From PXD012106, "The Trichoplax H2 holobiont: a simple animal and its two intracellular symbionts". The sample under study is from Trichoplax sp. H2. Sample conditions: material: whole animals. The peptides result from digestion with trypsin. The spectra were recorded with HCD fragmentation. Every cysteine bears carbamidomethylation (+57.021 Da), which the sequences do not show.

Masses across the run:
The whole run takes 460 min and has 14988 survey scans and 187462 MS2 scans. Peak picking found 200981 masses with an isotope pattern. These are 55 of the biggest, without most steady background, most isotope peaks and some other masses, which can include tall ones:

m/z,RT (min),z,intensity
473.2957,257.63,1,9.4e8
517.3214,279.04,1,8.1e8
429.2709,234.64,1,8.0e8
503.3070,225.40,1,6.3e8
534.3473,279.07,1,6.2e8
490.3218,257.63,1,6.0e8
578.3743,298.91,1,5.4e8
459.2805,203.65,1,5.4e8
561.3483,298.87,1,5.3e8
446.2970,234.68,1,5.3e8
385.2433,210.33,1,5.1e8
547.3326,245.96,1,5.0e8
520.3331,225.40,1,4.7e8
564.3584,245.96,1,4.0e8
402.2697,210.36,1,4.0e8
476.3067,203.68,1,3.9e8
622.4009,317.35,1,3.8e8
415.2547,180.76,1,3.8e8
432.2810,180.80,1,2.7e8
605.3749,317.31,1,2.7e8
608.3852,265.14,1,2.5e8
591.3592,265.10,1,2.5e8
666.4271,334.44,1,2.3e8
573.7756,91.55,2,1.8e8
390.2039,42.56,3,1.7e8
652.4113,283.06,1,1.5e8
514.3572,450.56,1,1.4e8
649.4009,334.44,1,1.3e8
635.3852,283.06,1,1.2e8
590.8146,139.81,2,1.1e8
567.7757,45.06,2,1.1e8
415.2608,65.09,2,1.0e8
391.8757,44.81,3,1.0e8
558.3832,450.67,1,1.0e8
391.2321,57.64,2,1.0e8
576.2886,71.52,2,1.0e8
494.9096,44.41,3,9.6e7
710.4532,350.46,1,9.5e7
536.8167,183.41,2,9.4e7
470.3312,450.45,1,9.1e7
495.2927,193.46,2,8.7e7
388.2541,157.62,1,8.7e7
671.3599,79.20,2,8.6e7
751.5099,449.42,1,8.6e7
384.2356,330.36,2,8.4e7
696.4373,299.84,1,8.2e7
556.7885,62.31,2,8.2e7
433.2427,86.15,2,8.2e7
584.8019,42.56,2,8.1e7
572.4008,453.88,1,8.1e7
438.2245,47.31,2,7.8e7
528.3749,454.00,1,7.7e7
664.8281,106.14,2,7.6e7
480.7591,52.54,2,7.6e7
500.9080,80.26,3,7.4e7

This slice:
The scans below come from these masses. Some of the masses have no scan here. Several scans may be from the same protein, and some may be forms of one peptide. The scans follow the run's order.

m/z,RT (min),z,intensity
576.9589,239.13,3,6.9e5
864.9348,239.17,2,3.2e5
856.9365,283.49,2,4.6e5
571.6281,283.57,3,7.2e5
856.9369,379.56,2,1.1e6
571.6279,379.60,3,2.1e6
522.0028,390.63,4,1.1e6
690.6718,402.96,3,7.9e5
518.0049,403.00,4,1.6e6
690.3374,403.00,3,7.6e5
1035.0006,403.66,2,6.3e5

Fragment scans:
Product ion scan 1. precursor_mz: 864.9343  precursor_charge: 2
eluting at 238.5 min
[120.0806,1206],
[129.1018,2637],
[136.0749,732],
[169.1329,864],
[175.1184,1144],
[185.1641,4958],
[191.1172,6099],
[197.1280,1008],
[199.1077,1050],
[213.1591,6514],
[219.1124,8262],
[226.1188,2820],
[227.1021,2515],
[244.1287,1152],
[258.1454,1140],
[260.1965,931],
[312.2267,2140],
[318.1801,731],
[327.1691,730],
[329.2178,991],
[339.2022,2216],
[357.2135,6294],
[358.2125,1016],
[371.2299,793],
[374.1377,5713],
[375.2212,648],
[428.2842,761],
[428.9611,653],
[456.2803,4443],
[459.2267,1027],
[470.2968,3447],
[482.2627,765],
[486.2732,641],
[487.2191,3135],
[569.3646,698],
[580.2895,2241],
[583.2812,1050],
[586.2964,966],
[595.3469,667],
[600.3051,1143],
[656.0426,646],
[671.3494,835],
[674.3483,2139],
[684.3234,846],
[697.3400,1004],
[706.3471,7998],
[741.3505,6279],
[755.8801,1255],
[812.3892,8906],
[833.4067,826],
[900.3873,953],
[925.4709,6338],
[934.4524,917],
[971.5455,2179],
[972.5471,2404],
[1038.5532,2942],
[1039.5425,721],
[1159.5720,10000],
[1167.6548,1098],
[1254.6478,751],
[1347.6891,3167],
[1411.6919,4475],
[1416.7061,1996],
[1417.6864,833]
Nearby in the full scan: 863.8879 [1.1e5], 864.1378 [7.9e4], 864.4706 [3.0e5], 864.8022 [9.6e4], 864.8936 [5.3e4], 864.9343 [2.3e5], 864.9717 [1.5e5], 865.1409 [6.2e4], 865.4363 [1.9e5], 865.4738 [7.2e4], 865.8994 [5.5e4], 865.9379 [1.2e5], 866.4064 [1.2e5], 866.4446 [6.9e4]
Interpretation: AFVPEM[Oxidation]IIAGTSAYSR
Chance of being right: 99%
Source protein: glycine hydroxymethyltransferase (TRIADDRAFT_53932, B3RMF1, Trichoplax adhaerens)
Peaks accounted for: imm F 120.0806 | imm Y 136.0749 | y(1) 175.1184 | a(2) 191.1172 | b(2) 219.1124 | b(3) 318.1801 | internal PEM[Oxidation] 374.1377 | internal PEM[Oxidation]I 487.2191 | y(5) 583.2812 | internal PEM[Oxidation]II 600.3051 | y(13)-CH4SO²⁺ 674.3483 | y(6) 684.3234 | y(13)-H2O²⁺ 697.3400 | y(13)²⁺ 706.3471 | y(7) 741.3505 | y(14)²⁺ 755.8801 | y(8) 812.3892 | y(9) 925.4709 | y(10) 1038.5532 | y(13)-CH4SO 1347.6891 | y(13) 1411.6919

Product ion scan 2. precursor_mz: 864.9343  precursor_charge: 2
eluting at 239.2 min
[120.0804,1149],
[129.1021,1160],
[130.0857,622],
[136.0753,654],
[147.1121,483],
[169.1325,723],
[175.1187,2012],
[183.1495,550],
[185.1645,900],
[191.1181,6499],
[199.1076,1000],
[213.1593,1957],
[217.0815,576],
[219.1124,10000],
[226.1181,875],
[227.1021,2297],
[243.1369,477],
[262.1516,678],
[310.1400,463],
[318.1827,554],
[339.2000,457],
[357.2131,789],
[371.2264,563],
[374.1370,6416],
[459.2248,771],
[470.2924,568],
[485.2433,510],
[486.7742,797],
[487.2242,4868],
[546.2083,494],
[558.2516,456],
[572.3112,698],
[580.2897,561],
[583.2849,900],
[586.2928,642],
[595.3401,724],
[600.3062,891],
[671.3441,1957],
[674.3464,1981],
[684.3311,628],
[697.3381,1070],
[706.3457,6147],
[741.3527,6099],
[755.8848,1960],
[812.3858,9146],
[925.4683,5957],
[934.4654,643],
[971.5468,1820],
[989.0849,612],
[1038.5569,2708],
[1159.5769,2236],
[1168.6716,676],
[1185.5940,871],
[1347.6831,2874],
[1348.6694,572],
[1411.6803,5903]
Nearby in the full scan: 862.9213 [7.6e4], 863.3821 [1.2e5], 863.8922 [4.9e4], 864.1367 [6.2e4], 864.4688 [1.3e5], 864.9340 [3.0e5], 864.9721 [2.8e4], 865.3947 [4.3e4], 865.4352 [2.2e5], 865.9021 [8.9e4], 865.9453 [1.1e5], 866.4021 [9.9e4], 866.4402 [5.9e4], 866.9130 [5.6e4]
Same precursor as scan 1. Recurring here: scan 1's y(6), y(7), y(8), y(9), y(10), y(13), y(13)²⁺ and y(14)²⁺.
Interpretation: AFVPEM[Oxidation]IIAGTSAYSR
Chance of being right: 99%
Source protein: glycine hydroxymethyltransferase (TRIADDRAFT_53932, B3RMF1, Trichoplax adhaerens)
Peaks accounted for: imm F 120.0804 | imm Y 136.0753 | y(1) 175.1187 | a(2) 191.1181 | internal PE-CO 199.1076 | b(2) 219.1124 | internal PE 227.1021 | y(2) 262.1516 | b(3) 318.1827 | internal PEM[Oxidation] 374.1370 | internal PEM[Oxidation]I 487.2242 | y(5) 583.2849 | internal PEM[Oxidation]II 600.3062 | internal PEM[Oxidation]IIA 671.3441 | y(13)-CH4SO²⁺ 674.3464 | y(6) 684.3311 | y(13)-H2O²⁺ 697.3381 | y(13)²⁺ 706.3457 | y(7) 741.3527 | y(14)²⁺ 755.8848 | y(8) 812.3858 | y(9) 925.4683 | y(10) 1038.5569 | y(11) 1185.5940 | y(13)-CH4SO 1347.6831 | y(13) 1411.6803

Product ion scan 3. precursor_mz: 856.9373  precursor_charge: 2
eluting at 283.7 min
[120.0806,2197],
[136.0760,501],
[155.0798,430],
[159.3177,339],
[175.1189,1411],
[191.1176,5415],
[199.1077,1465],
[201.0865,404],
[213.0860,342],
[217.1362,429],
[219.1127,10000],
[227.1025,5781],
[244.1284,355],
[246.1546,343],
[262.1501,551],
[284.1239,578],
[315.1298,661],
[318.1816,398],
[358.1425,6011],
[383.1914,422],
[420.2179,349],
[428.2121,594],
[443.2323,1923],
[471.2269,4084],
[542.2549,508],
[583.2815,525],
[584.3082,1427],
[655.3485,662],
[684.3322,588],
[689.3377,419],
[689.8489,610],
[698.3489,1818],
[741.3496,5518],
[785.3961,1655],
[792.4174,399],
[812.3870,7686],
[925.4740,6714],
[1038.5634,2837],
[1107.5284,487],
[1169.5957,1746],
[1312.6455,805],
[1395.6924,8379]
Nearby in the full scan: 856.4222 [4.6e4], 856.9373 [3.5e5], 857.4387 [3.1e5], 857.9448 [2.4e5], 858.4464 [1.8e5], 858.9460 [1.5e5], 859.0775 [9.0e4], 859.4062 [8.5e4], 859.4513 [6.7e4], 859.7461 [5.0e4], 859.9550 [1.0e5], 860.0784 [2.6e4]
Relative to scan 1, the neutral mass is about 15.99 Da lighter. The peaks in common include scan 1's b(3), y(1), y(5), y(6), y(7), y(8), y(9) and y(10). Moved by the same mass, divided by the ion's charge: that scan's y(13) to 1395.6924, y(13)²⁺ to 698.3489.
Interpretation: AFVPEMIIAGTSAYSR
Chance of being right: 99%
Source protein: glycine hydroxymethyltransferase (TRIADDRAFT_53932, B3RMF1, Trichoplax adhaerens)
Peaks accounted for: imm F 120.0806 | imm Y 136.0760 | y(1) 175.1189 | a(2) 191.1176 | internal PE-CO 199.1077 | b(2) 219.1127 | internal PE 227.1025 | y(2) 262.1501 | b(3) 318.1816 | internal PEM 358.1425 | internal PEMI 471.2269 | y(5) 583.2815 | internal PEMII 584.3082 | internal PEMIIA 655.3485 | y(6) 684.3322 | y(13)-H2O²⁺ 689.3377 | y(13)²⁺ 698.3489 | y(7) 741.3496 | y(8) 812.3870 | y(9) 925.4740 | y(10) 1038.5634 | y(11) 1169.5957 | y(13) 1395.6924

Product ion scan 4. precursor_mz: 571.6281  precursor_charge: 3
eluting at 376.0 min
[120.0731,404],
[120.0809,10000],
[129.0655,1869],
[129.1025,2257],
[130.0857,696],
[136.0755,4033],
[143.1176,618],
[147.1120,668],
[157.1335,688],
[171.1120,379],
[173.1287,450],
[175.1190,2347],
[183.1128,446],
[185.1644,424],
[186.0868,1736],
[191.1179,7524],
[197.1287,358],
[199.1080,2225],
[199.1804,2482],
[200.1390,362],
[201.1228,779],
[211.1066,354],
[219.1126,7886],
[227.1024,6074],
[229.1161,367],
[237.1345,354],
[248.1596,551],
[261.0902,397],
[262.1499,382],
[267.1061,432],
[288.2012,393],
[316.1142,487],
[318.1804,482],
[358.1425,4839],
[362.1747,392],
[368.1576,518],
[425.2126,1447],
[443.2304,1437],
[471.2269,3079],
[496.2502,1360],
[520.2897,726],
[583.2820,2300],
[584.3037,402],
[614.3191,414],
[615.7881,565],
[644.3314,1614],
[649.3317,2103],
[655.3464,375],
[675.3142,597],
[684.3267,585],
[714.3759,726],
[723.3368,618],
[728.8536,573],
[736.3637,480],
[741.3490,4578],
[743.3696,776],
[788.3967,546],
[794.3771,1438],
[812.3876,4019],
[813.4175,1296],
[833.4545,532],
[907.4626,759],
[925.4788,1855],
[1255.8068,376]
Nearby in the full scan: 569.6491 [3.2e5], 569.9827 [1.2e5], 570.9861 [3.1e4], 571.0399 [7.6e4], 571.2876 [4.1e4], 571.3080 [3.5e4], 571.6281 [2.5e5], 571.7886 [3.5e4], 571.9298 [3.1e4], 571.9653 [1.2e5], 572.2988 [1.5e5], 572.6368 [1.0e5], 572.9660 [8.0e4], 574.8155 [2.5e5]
The same neutral mass as scan 3, in a different charge state, but 92 min later. Shared peaks include that scan's b(3), y(1), y(2), y(5), y(6), y(7), y(8) and y(9).
Interpretation: AFVPEMIIAGTSAYSR
Chance of being right: 99%
Source protein: glycine hydroxymethyltransferase (TRIADDRAFT_53932, B3RMF1, Trichoplax adhaerens)
Peaks accounted for: imm F 120.0809 | internal AG 129.0655 | imm Y 136.0755 | y(1) 175.1190 | a(2) 191.1179 | internal VP 197.1287 | internal PE-CO 199.1080 | b(2) 219.1126 | internal PE 227.1024 | internal EM 261.0902 | y(2) 262.1499 | b(3) 318.1804 | internal PEM 358.1425 | y(7)-H2O²⁺ 362.1747 | y(3) 425.2126 | internal PEMI 471.2269 | y(4) 496.2502 | y(5) 583.2820 | internal PEMIIA 655.3464 | b(6) 675.3142 | y(6) 684.3267 | y(7)-H2O 723.3368 | y(7) 741.3490 | b(7) 788.3967 | y(8)-H2O 794.3771 | y(8) 812.3876 | y(9)-H2O 907.4626 | y(9) 925.4788

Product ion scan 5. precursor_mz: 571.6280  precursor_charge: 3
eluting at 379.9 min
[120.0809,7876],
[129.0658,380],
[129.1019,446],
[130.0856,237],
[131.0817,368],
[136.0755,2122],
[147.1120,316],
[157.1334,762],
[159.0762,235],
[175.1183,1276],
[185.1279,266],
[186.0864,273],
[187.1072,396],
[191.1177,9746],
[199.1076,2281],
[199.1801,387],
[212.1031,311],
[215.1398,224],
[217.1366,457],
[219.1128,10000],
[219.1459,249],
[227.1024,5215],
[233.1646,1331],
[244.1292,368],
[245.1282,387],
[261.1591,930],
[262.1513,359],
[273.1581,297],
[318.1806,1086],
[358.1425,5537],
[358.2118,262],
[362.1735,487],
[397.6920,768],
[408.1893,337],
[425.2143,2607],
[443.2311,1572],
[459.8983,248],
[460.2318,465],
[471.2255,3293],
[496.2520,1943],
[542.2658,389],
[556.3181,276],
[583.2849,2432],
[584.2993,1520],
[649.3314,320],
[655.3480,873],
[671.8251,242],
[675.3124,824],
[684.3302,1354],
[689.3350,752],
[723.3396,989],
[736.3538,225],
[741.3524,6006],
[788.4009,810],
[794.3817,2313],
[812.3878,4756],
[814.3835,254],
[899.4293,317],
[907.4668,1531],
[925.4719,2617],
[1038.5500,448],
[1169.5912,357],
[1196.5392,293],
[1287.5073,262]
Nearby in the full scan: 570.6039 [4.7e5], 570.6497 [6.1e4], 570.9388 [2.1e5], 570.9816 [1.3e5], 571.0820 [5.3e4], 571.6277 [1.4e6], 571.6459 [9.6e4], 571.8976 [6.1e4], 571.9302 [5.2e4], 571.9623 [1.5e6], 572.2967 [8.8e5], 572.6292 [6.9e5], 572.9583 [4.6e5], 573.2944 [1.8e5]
The same precursor as scan 4, but 4 min later. Shared peaks include that scan's y(2), y(3), y(4), y(5), y(6), y(7), y(8) and y(9).
Interpretation: AFVPEMIIAGTSAYSR
Chance of being right: 99%
Source protein: glycine hydroxymethyltransferase (TRIADDRAFT_53932, B3RMF1, Trichoplax adhaerens)
Peaks accounted for: imm F 120.0809 | internal AG 129.0658 | internal GT-CO 131.0817 | imm Y 136.0755 | internal IA-CO 157.1334 | internal GT 159.0762 | y(1) 175.1183 | internal IA 185.1279 | a(2) 191.1177 | internal PE-CO 199.1076 | b(2) 219.1128 | internal PE 227.1024 | y(2) 262.1513 | b(3) 318.1806 | internal PEM 358.1425 | y(7)-H2O²⁺ 362.1735 | y(8)-H2O²⁺ 397.6920 | y(3)-NH3 408.1893 | y(3) 425.2143 | internal PEMI 471.2255 | y(4) 496.2520 | y(5) 583.2849 | internal PEMIIA 655.3480 | b(6) 675.3124 | y(6) 684.3302 | y(7)-H2O 723.3396 | y(7) 741.3524 | b(7) 788.4009 | y(8)-H2O 794.3817 | y(8) 812.3878 | y(9)-H2O 907.4668 | y(9) 925.4719 | y(10) 1038.5500 | y(11) 1169.5912

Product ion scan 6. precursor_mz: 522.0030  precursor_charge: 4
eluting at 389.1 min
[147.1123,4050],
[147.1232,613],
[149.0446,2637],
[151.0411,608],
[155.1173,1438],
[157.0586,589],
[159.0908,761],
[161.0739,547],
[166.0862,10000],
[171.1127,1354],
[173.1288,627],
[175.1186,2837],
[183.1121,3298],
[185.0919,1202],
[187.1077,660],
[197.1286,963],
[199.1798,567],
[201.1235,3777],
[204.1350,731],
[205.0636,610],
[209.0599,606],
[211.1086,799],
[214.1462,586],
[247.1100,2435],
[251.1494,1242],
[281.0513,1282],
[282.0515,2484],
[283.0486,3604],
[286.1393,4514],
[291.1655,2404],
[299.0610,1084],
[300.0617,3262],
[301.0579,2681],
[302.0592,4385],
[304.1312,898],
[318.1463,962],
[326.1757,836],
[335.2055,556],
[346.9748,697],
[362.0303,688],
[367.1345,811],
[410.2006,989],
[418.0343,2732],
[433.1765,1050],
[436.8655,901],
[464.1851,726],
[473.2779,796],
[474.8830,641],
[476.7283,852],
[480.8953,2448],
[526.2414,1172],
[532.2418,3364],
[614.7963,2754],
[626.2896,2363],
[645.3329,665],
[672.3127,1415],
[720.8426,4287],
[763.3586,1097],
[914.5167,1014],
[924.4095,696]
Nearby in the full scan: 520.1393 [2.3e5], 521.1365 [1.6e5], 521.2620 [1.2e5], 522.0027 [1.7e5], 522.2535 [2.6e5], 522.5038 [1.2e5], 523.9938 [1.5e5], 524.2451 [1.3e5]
Interpretation: VM[Oxidation]GLDLPDGGHLTHGFMSGK
Chance of being right: 99%
Source protein: glycine hydroxymethyltransferase (TRIADDRAFT_53932, B3RMF1, Trichoplax adhaerens)
Peaks accounted for: y(1) 147.1123 | b(2)-CH4SO 183.1121 | y(2)-NH3 187.1077 | y(2) 204.1350 | b(2) 247.1100 | internal GLD 286.1393 | y(3) 291.1655 | b(3) 304.1312 | internal M[Oxidation]GL 318.1463 | internal DGGH 367.1345 | y(12)³⁺ 410.2006 | internal M[Oxidation]GLD 433.1765 | internal PDGGH 464.1851 | y(14)³⁺ 480.8953 | b(5) 532.2418 | y(12)²⁺ 614.7963 | y(6) 626.2896 | b(6) 645.3329 | y(13)²⁺ 672.3127 | y(14)²⁺ 720.8426 | y(7) 763.3586

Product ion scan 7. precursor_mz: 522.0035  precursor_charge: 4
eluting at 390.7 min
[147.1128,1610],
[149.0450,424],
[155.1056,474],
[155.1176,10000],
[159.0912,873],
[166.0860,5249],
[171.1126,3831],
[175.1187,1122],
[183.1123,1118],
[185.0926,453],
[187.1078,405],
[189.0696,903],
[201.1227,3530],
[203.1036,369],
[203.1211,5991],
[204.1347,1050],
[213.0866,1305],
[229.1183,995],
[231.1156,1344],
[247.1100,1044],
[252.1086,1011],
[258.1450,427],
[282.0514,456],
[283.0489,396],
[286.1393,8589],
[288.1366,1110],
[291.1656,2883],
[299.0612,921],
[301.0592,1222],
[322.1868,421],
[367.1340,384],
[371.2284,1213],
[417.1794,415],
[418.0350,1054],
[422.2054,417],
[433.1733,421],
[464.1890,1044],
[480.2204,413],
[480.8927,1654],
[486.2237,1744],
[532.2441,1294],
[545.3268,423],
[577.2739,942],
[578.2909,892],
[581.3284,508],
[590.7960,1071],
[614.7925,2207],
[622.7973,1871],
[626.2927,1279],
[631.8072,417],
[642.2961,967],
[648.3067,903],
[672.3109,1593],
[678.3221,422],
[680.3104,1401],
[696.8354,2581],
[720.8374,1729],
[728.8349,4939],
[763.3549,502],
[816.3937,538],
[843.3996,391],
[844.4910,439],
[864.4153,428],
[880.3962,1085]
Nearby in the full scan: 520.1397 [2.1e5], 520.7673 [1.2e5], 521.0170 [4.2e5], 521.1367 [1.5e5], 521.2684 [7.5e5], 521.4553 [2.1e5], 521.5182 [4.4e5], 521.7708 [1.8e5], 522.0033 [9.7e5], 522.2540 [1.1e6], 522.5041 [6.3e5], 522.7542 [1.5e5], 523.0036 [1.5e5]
The same precursor as scan 6, but 2 min later. Recurring here: that scan's y(2), y(3), y(6), y(7), y(12)²⁺, y(13)²⁺, y(14)²⁺ and y(14)³⁺.
Interpretation: VM[Oxidation]GLDLPDGGHLTHGFMSGK
Chance of being right: 98%
Source protein: glycine hydroxymethyltransferase (TRIADDRAFT_53932, B3RMF1, Trichoplax adhaerens)
Peaks accounted for: y(1) 147.1128 | b(2)-CH4SO 183.1123 | y(2)-NH3 187.1078 | y(2) 204.1347 | b(2) 247.1100 | y(3) 291.1656 | y(4) 422.2054 | y(14)³⁺ 480.8927 | b(5) 532.2441 | y(11)-H2O²⁺ 577.2739 | b(6)-CH4SO 581.3284 | y(12)²⁺ 614.7925 | y(6) 626.2927 | y(13)²⁺ 672.3109 | y(14)²⁺ 720.8374 | y(7) 763.3549

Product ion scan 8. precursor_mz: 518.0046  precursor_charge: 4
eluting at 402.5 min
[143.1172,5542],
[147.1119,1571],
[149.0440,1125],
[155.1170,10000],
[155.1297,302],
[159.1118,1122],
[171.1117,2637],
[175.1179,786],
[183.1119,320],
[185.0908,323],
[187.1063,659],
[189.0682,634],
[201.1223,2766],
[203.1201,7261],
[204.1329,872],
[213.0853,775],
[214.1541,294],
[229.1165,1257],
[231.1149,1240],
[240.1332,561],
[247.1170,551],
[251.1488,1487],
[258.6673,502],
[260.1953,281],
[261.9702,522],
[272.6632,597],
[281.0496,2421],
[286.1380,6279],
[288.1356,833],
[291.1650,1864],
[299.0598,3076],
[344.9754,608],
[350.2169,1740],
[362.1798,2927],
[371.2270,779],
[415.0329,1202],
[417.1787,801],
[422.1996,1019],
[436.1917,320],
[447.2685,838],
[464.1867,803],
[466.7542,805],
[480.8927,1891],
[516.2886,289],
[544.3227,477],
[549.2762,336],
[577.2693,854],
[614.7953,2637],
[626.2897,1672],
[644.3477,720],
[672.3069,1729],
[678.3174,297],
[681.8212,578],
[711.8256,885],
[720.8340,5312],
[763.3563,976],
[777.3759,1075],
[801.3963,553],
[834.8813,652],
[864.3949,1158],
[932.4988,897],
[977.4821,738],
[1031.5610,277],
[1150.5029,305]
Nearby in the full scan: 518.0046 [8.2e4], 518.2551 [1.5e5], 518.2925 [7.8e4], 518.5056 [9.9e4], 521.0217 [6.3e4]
Compared with scan 6, the neutral mass is about 15.99 Da lighter. Recurring here: scan 6's y(2), y(3), y(6), y(7), y(12)²⁺, y(13)²⁺, y(14)²⁺ and y(14)³⁺. Shifted by that mass: scan 6's b(2) to 231.1149, b(3) to 288.1356.
Interpretation: VMGLDLPDGGHLTHGFMSGK
Chance of being right: 99%
Source protein: glycine hydroxymethyltransferase (TRIADDRAFT_53932, B3RMF1, Trichoplax adhaerens)
Peaks accounted for: y(1) 147.1119 | y(2)-NH3 187.1063 | a(2) 203.1201 | y(2) 204.1329 | b(2) 231.1149 | internal GLD 286.1380 | b(3) 288.1356 | y(3) 291.1650 | internal MGLD 417.1787 | y(4) 422.1996 | internal PDGGH 464.1867 | y(14)³⁺ 480.8927 | internal PDGGHL 577.2693 | y(12)²⁺ 614.7953 | y(6) 626.2897 | y(13)²⁺ 672.3069 | y(14)-H2O²⁺ 711.8256 | y(14)²⁺ 720.8340 | y(7) 763.3563 | y(15)²⁺ 777.3759 | y(16)²⁺ 834.8813 | y(8) 864.3949 | y(9) 977.4821
Likely co-fragmented peptide: IHVPPISVEKDEIVVSGEKDGVLK [z=5] - b(2) 251.1488 | y(2) 260.1953 | b(3) 350.2169 | b(4) 447.2685 | b(5) 544.3227 | y(9) 932.4988 | y(10) 1031.5610

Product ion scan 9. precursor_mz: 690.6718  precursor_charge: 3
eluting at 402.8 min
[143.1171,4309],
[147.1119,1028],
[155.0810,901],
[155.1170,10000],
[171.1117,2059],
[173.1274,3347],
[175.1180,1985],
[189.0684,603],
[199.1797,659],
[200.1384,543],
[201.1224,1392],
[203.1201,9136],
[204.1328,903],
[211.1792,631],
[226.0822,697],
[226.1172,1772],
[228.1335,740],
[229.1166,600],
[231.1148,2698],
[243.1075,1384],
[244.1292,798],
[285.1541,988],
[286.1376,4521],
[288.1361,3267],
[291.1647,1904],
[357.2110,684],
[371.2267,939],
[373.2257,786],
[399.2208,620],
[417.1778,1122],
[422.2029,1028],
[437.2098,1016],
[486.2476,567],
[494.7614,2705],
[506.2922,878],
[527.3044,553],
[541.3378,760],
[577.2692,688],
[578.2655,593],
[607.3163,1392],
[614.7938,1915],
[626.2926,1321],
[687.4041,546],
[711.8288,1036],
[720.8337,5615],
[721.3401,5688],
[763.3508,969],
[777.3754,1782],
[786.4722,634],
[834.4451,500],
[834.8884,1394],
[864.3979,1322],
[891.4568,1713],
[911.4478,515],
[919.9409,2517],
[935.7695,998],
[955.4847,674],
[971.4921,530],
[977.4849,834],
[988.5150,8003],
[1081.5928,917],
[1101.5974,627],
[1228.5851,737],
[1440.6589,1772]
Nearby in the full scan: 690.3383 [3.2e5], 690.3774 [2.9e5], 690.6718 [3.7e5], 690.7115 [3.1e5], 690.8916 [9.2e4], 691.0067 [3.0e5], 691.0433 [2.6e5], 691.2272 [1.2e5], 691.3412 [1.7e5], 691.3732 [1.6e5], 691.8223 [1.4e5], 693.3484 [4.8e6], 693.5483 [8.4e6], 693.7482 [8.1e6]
Interpretation: VMGLDLPDGGHLTHGFMSGK isolated at M+1
Chance of being right: 99%
Source protein: glycine hydroxymethyltransferase (TRIADDRAFT_53932, B3RMF1, Trichoplax adhaerens)
Peaks accounted for: y(1) 147.1119 | a(2) 203.1201 | y(2) 204.1328 | b(2) 231.1148 | internal GLD 286.1376 | b(3) 288.1361 | y(3) 291.1647 | internal GLDL 399.2208 | internal MGLD 417.1778 | y(4) 422.2029 | internal PDGGHL 577.2692 | y(12)²⁺ 614.7938 | y(6) 626.2926 | y(14)-H2O²⁺ 711.8288 | y(14)²⁺ 720.8337 | y(14)²⁺ M+1 721.3401 | y(7) 763.3508 | y(15)²⁺ 777.3754 | y(16)²⁺ 834.8884 | y(8) 864.3979 | y(18)²⁺ 919.9409 | y(9) 977.4849 | y(12) 1228.5851 | y(14) 1440.6589

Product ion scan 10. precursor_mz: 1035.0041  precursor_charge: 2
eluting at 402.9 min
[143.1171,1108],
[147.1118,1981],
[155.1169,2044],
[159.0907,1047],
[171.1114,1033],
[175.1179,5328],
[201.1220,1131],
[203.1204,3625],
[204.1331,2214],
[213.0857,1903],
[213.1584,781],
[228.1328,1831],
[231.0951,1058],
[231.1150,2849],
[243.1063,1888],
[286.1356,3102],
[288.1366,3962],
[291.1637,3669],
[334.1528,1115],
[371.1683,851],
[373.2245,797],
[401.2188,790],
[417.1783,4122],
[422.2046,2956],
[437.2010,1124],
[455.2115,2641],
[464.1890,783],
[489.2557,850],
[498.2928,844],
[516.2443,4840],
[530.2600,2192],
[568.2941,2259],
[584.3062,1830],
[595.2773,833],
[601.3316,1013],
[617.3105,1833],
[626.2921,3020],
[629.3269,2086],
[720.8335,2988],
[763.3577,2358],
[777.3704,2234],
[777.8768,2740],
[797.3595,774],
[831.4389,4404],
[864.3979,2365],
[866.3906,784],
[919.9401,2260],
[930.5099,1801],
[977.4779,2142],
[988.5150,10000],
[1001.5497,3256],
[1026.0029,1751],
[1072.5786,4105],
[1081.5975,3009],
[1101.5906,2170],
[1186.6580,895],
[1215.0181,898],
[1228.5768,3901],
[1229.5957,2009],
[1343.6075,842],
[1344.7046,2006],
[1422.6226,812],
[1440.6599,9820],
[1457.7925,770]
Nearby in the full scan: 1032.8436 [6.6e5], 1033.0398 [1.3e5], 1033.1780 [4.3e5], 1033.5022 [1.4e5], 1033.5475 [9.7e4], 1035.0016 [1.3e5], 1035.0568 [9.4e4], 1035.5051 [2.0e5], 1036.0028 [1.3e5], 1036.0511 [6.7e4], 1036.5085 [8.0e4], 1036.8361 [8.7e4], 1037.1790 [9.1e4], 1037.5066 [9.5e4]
The same neutral mass as scan 8, in a different charge state and at about the same time. The peaks in common include that scan's y(3), y(4), y(6), y(7), y(8), y(9), y(14)²⁺ and y(15)²⁺.
Interpretation: VMGLDLPDGGHLTHGFMSGK
Chance of being right: 99%
Source protein: glycine hydroxymethyltransferase (TRIADDRAFT_53932, B3RMF1, Trichoplax adhaerens)
Peaks accounted for: internal GL-CO 143.1171 | y(1) 147.1118 | internal GL 171.1114 | a(2) 203.1204 | y(2) 204.1331 | internal PD 213.0857 | b(2) 231.1150 | internal GLD 286.1356 | b(3) 288.1366 | y(3) 291.1637 | a(4) 373.2245 | b(4) 401.2188 | internal MGLD 417.1783 | y(4) 422.2046 | internal PDGGH 464.1890 | internal HLTH 489.2557 | b(5) 516.2443 | a(6) 601.3316 | y(6) 626.2921 | b(6) 629.3269 | y(14)²⁺ 720.8335 | y(7) 763.3577 | y(15)²⁺ 777.3704 | y(15)²⁺ M+1 777.8768 | y(8) 864.3979 | y(18)²⁺ 919.9401 | y(9) 977.4779 | y(12) 1228.5768 | y(13) 1343.6075 | y(14) 1440.6599

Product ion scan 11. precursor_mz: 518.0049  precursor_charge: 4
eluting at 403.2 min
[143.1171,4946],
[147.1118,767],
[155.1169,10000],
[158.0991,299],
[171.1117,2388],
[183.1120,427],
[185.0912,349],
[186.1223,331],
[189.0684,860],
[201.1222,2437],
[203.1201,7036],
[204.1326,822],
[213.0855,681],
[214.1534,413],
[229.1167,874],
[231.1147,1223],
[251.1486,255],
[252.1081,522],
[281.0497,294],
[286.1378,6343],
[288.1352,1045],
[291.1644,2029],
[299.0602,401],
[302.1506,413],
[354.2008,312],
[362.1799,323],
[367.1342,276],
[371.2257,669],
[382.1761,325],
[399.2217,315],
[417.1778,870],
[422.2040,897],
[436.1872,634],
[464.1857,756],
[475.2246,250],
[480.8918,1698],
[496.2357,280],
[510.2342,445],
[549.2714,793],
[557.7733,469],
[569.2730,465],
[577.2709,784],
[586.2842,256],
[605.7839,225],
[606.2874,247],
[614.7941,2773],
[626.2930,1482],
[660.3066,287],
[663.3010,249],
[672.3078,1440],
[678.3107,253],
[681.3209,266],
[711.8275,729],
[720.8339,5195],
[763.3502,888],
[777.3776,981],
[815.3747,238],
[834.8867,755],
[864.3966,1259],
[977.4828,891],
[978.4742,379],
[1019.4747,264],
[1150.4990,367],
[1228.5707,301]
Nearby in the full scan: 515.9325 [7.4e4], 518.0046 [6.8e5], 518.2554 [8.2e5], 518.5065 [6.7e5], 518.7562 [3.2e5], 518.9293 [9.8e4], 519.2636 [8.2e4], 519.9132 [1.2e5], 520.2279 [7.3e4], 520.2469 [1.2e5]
The same precursor as scan 8. Shared peaks include that scan's y(8), y(9), y(12)²⁺, y(13)²⁺, y(14)²⁺, y(14)³⁺, y(15)²⁺ and y(16)²⁺.
Interpretation: VMGLDLPDGGHLTHGFMSGK
Chance of being right: 99%
Source protein: glycine hydroxymethyltransferase (TRIADDRAFT_53932, B3RMF1, Trichoplax adhaerens)
Peaks accounted for: internal GL-CO 143.1171 | y(1) 147.1118 | internal GL 171.1117 | internal PD-CO 185.0912 | y(2)-H2O 186.1223 | internal MG 189.0684 | internal LD-CO 201.1222 | a(2) 203.1201 | y(2) 204.1326 | internal PD 213.0855 | internal LD 229.1167 | b(2) 231.1147 | internal HL 251.1486 | internal GGH 252.1081 | internal GLD 286.1378 | b(3) 288.1352 | y(3) 291.1644 | internal MGL 302.1506 | internal DGGH 367.1342 | y(7)²⁺ 382.1761 | internal GLDL 399.2217 | internal MGLD 417.1778 | y(4) 422.2040 | internal PDGGH 464.1857 | y(14)³⁺ 480.8918 | y(10)²⁺ 557.7733 | y(5) 569.2730 | internal PDGGHL 577.2709 | y(11)²⁺ 586.2842 | y(12)-H2O²⁺ 605.7839 | y(12)-H2O²⁺ M+1 606.2874 | y(12)²⁺ 614.7941 | y(6) 626.2930 | y(13)-H2O²⁺ 663.3010 | y(13)²⁺ 672.3078 | y(14)-H2O²⁺ 711.8275 | y(14)²⁺ 720.8339 | y(7) 763.3502 | y(15)²⁺ 777.3776 | y(16)²⁺ 834.8867 | y(8) 864.3966 | y(9) 977.4828 | y(12) 1228.5707

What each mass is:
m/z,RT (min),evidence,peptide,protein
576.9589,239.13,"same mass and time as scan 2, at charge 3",AFVPEM[Oxidation]IIAGTSAYSR,glycine hydroxymethyltransferase (B3RMF1)
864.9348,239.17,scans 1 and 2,AFVPEM[Oxidation]IIAGTSAYSR,glycine hydroxymethyltransferase (B3RMF1)
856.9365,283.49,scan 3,AFVPEMIIAGTSAYSR,glycine hydroxymethyltransferase (B3RMF1)
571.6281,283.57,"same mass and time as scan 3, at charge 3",AFVPEMIIAGTSAYSR,glycine hydroxymethyltransferase (B3RMF1)
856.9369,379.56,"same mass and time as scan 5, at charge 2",AFVPEMIIAGTSAYSR,glycine hydroxymethyltransferase (B3RMF1)
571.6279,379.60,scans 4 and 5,AFVPEMIIAGTSAYSR,glycine hydroxymethyltransferase (B3RMF1)
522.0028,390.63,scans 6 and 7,VM[Oxidation]GLDLPDGGHLTHGFMSGK,glycine hydroxymethyltransferase (B3RMF1)
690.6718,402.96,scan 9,VMGLDLPDGGHLTHGFMSGK isolated at M+1,glycine hydroxymethyltransferase (B3RMF1)
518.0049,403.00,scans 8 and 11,VMGLDLPDGGHLTHGFMSGK,glycine hydroxymethyltransferase (B3RMF1)
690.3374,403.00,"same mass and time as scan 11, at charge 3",VMGLDLPDGGHLTHGFMSGK,glycine hydroxymethyltransferase (B3RMF1)
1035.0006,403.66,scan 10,VMGLDLPDGGHLTHGFMSGK,glycine hydroxymethyltransferase (B3RMF1)

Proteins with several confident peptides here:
- Scans 1, 2, 3, 4, 5, 6, 7, 8, 9, 10 and 11: 2 peptides of glycine hydroxymethyltransferase (TRIADDRAFT_53932, B3RMF1, Trichoplax adhaerens). These scans cover residues 151-170 and 271-286 of its 532 residues.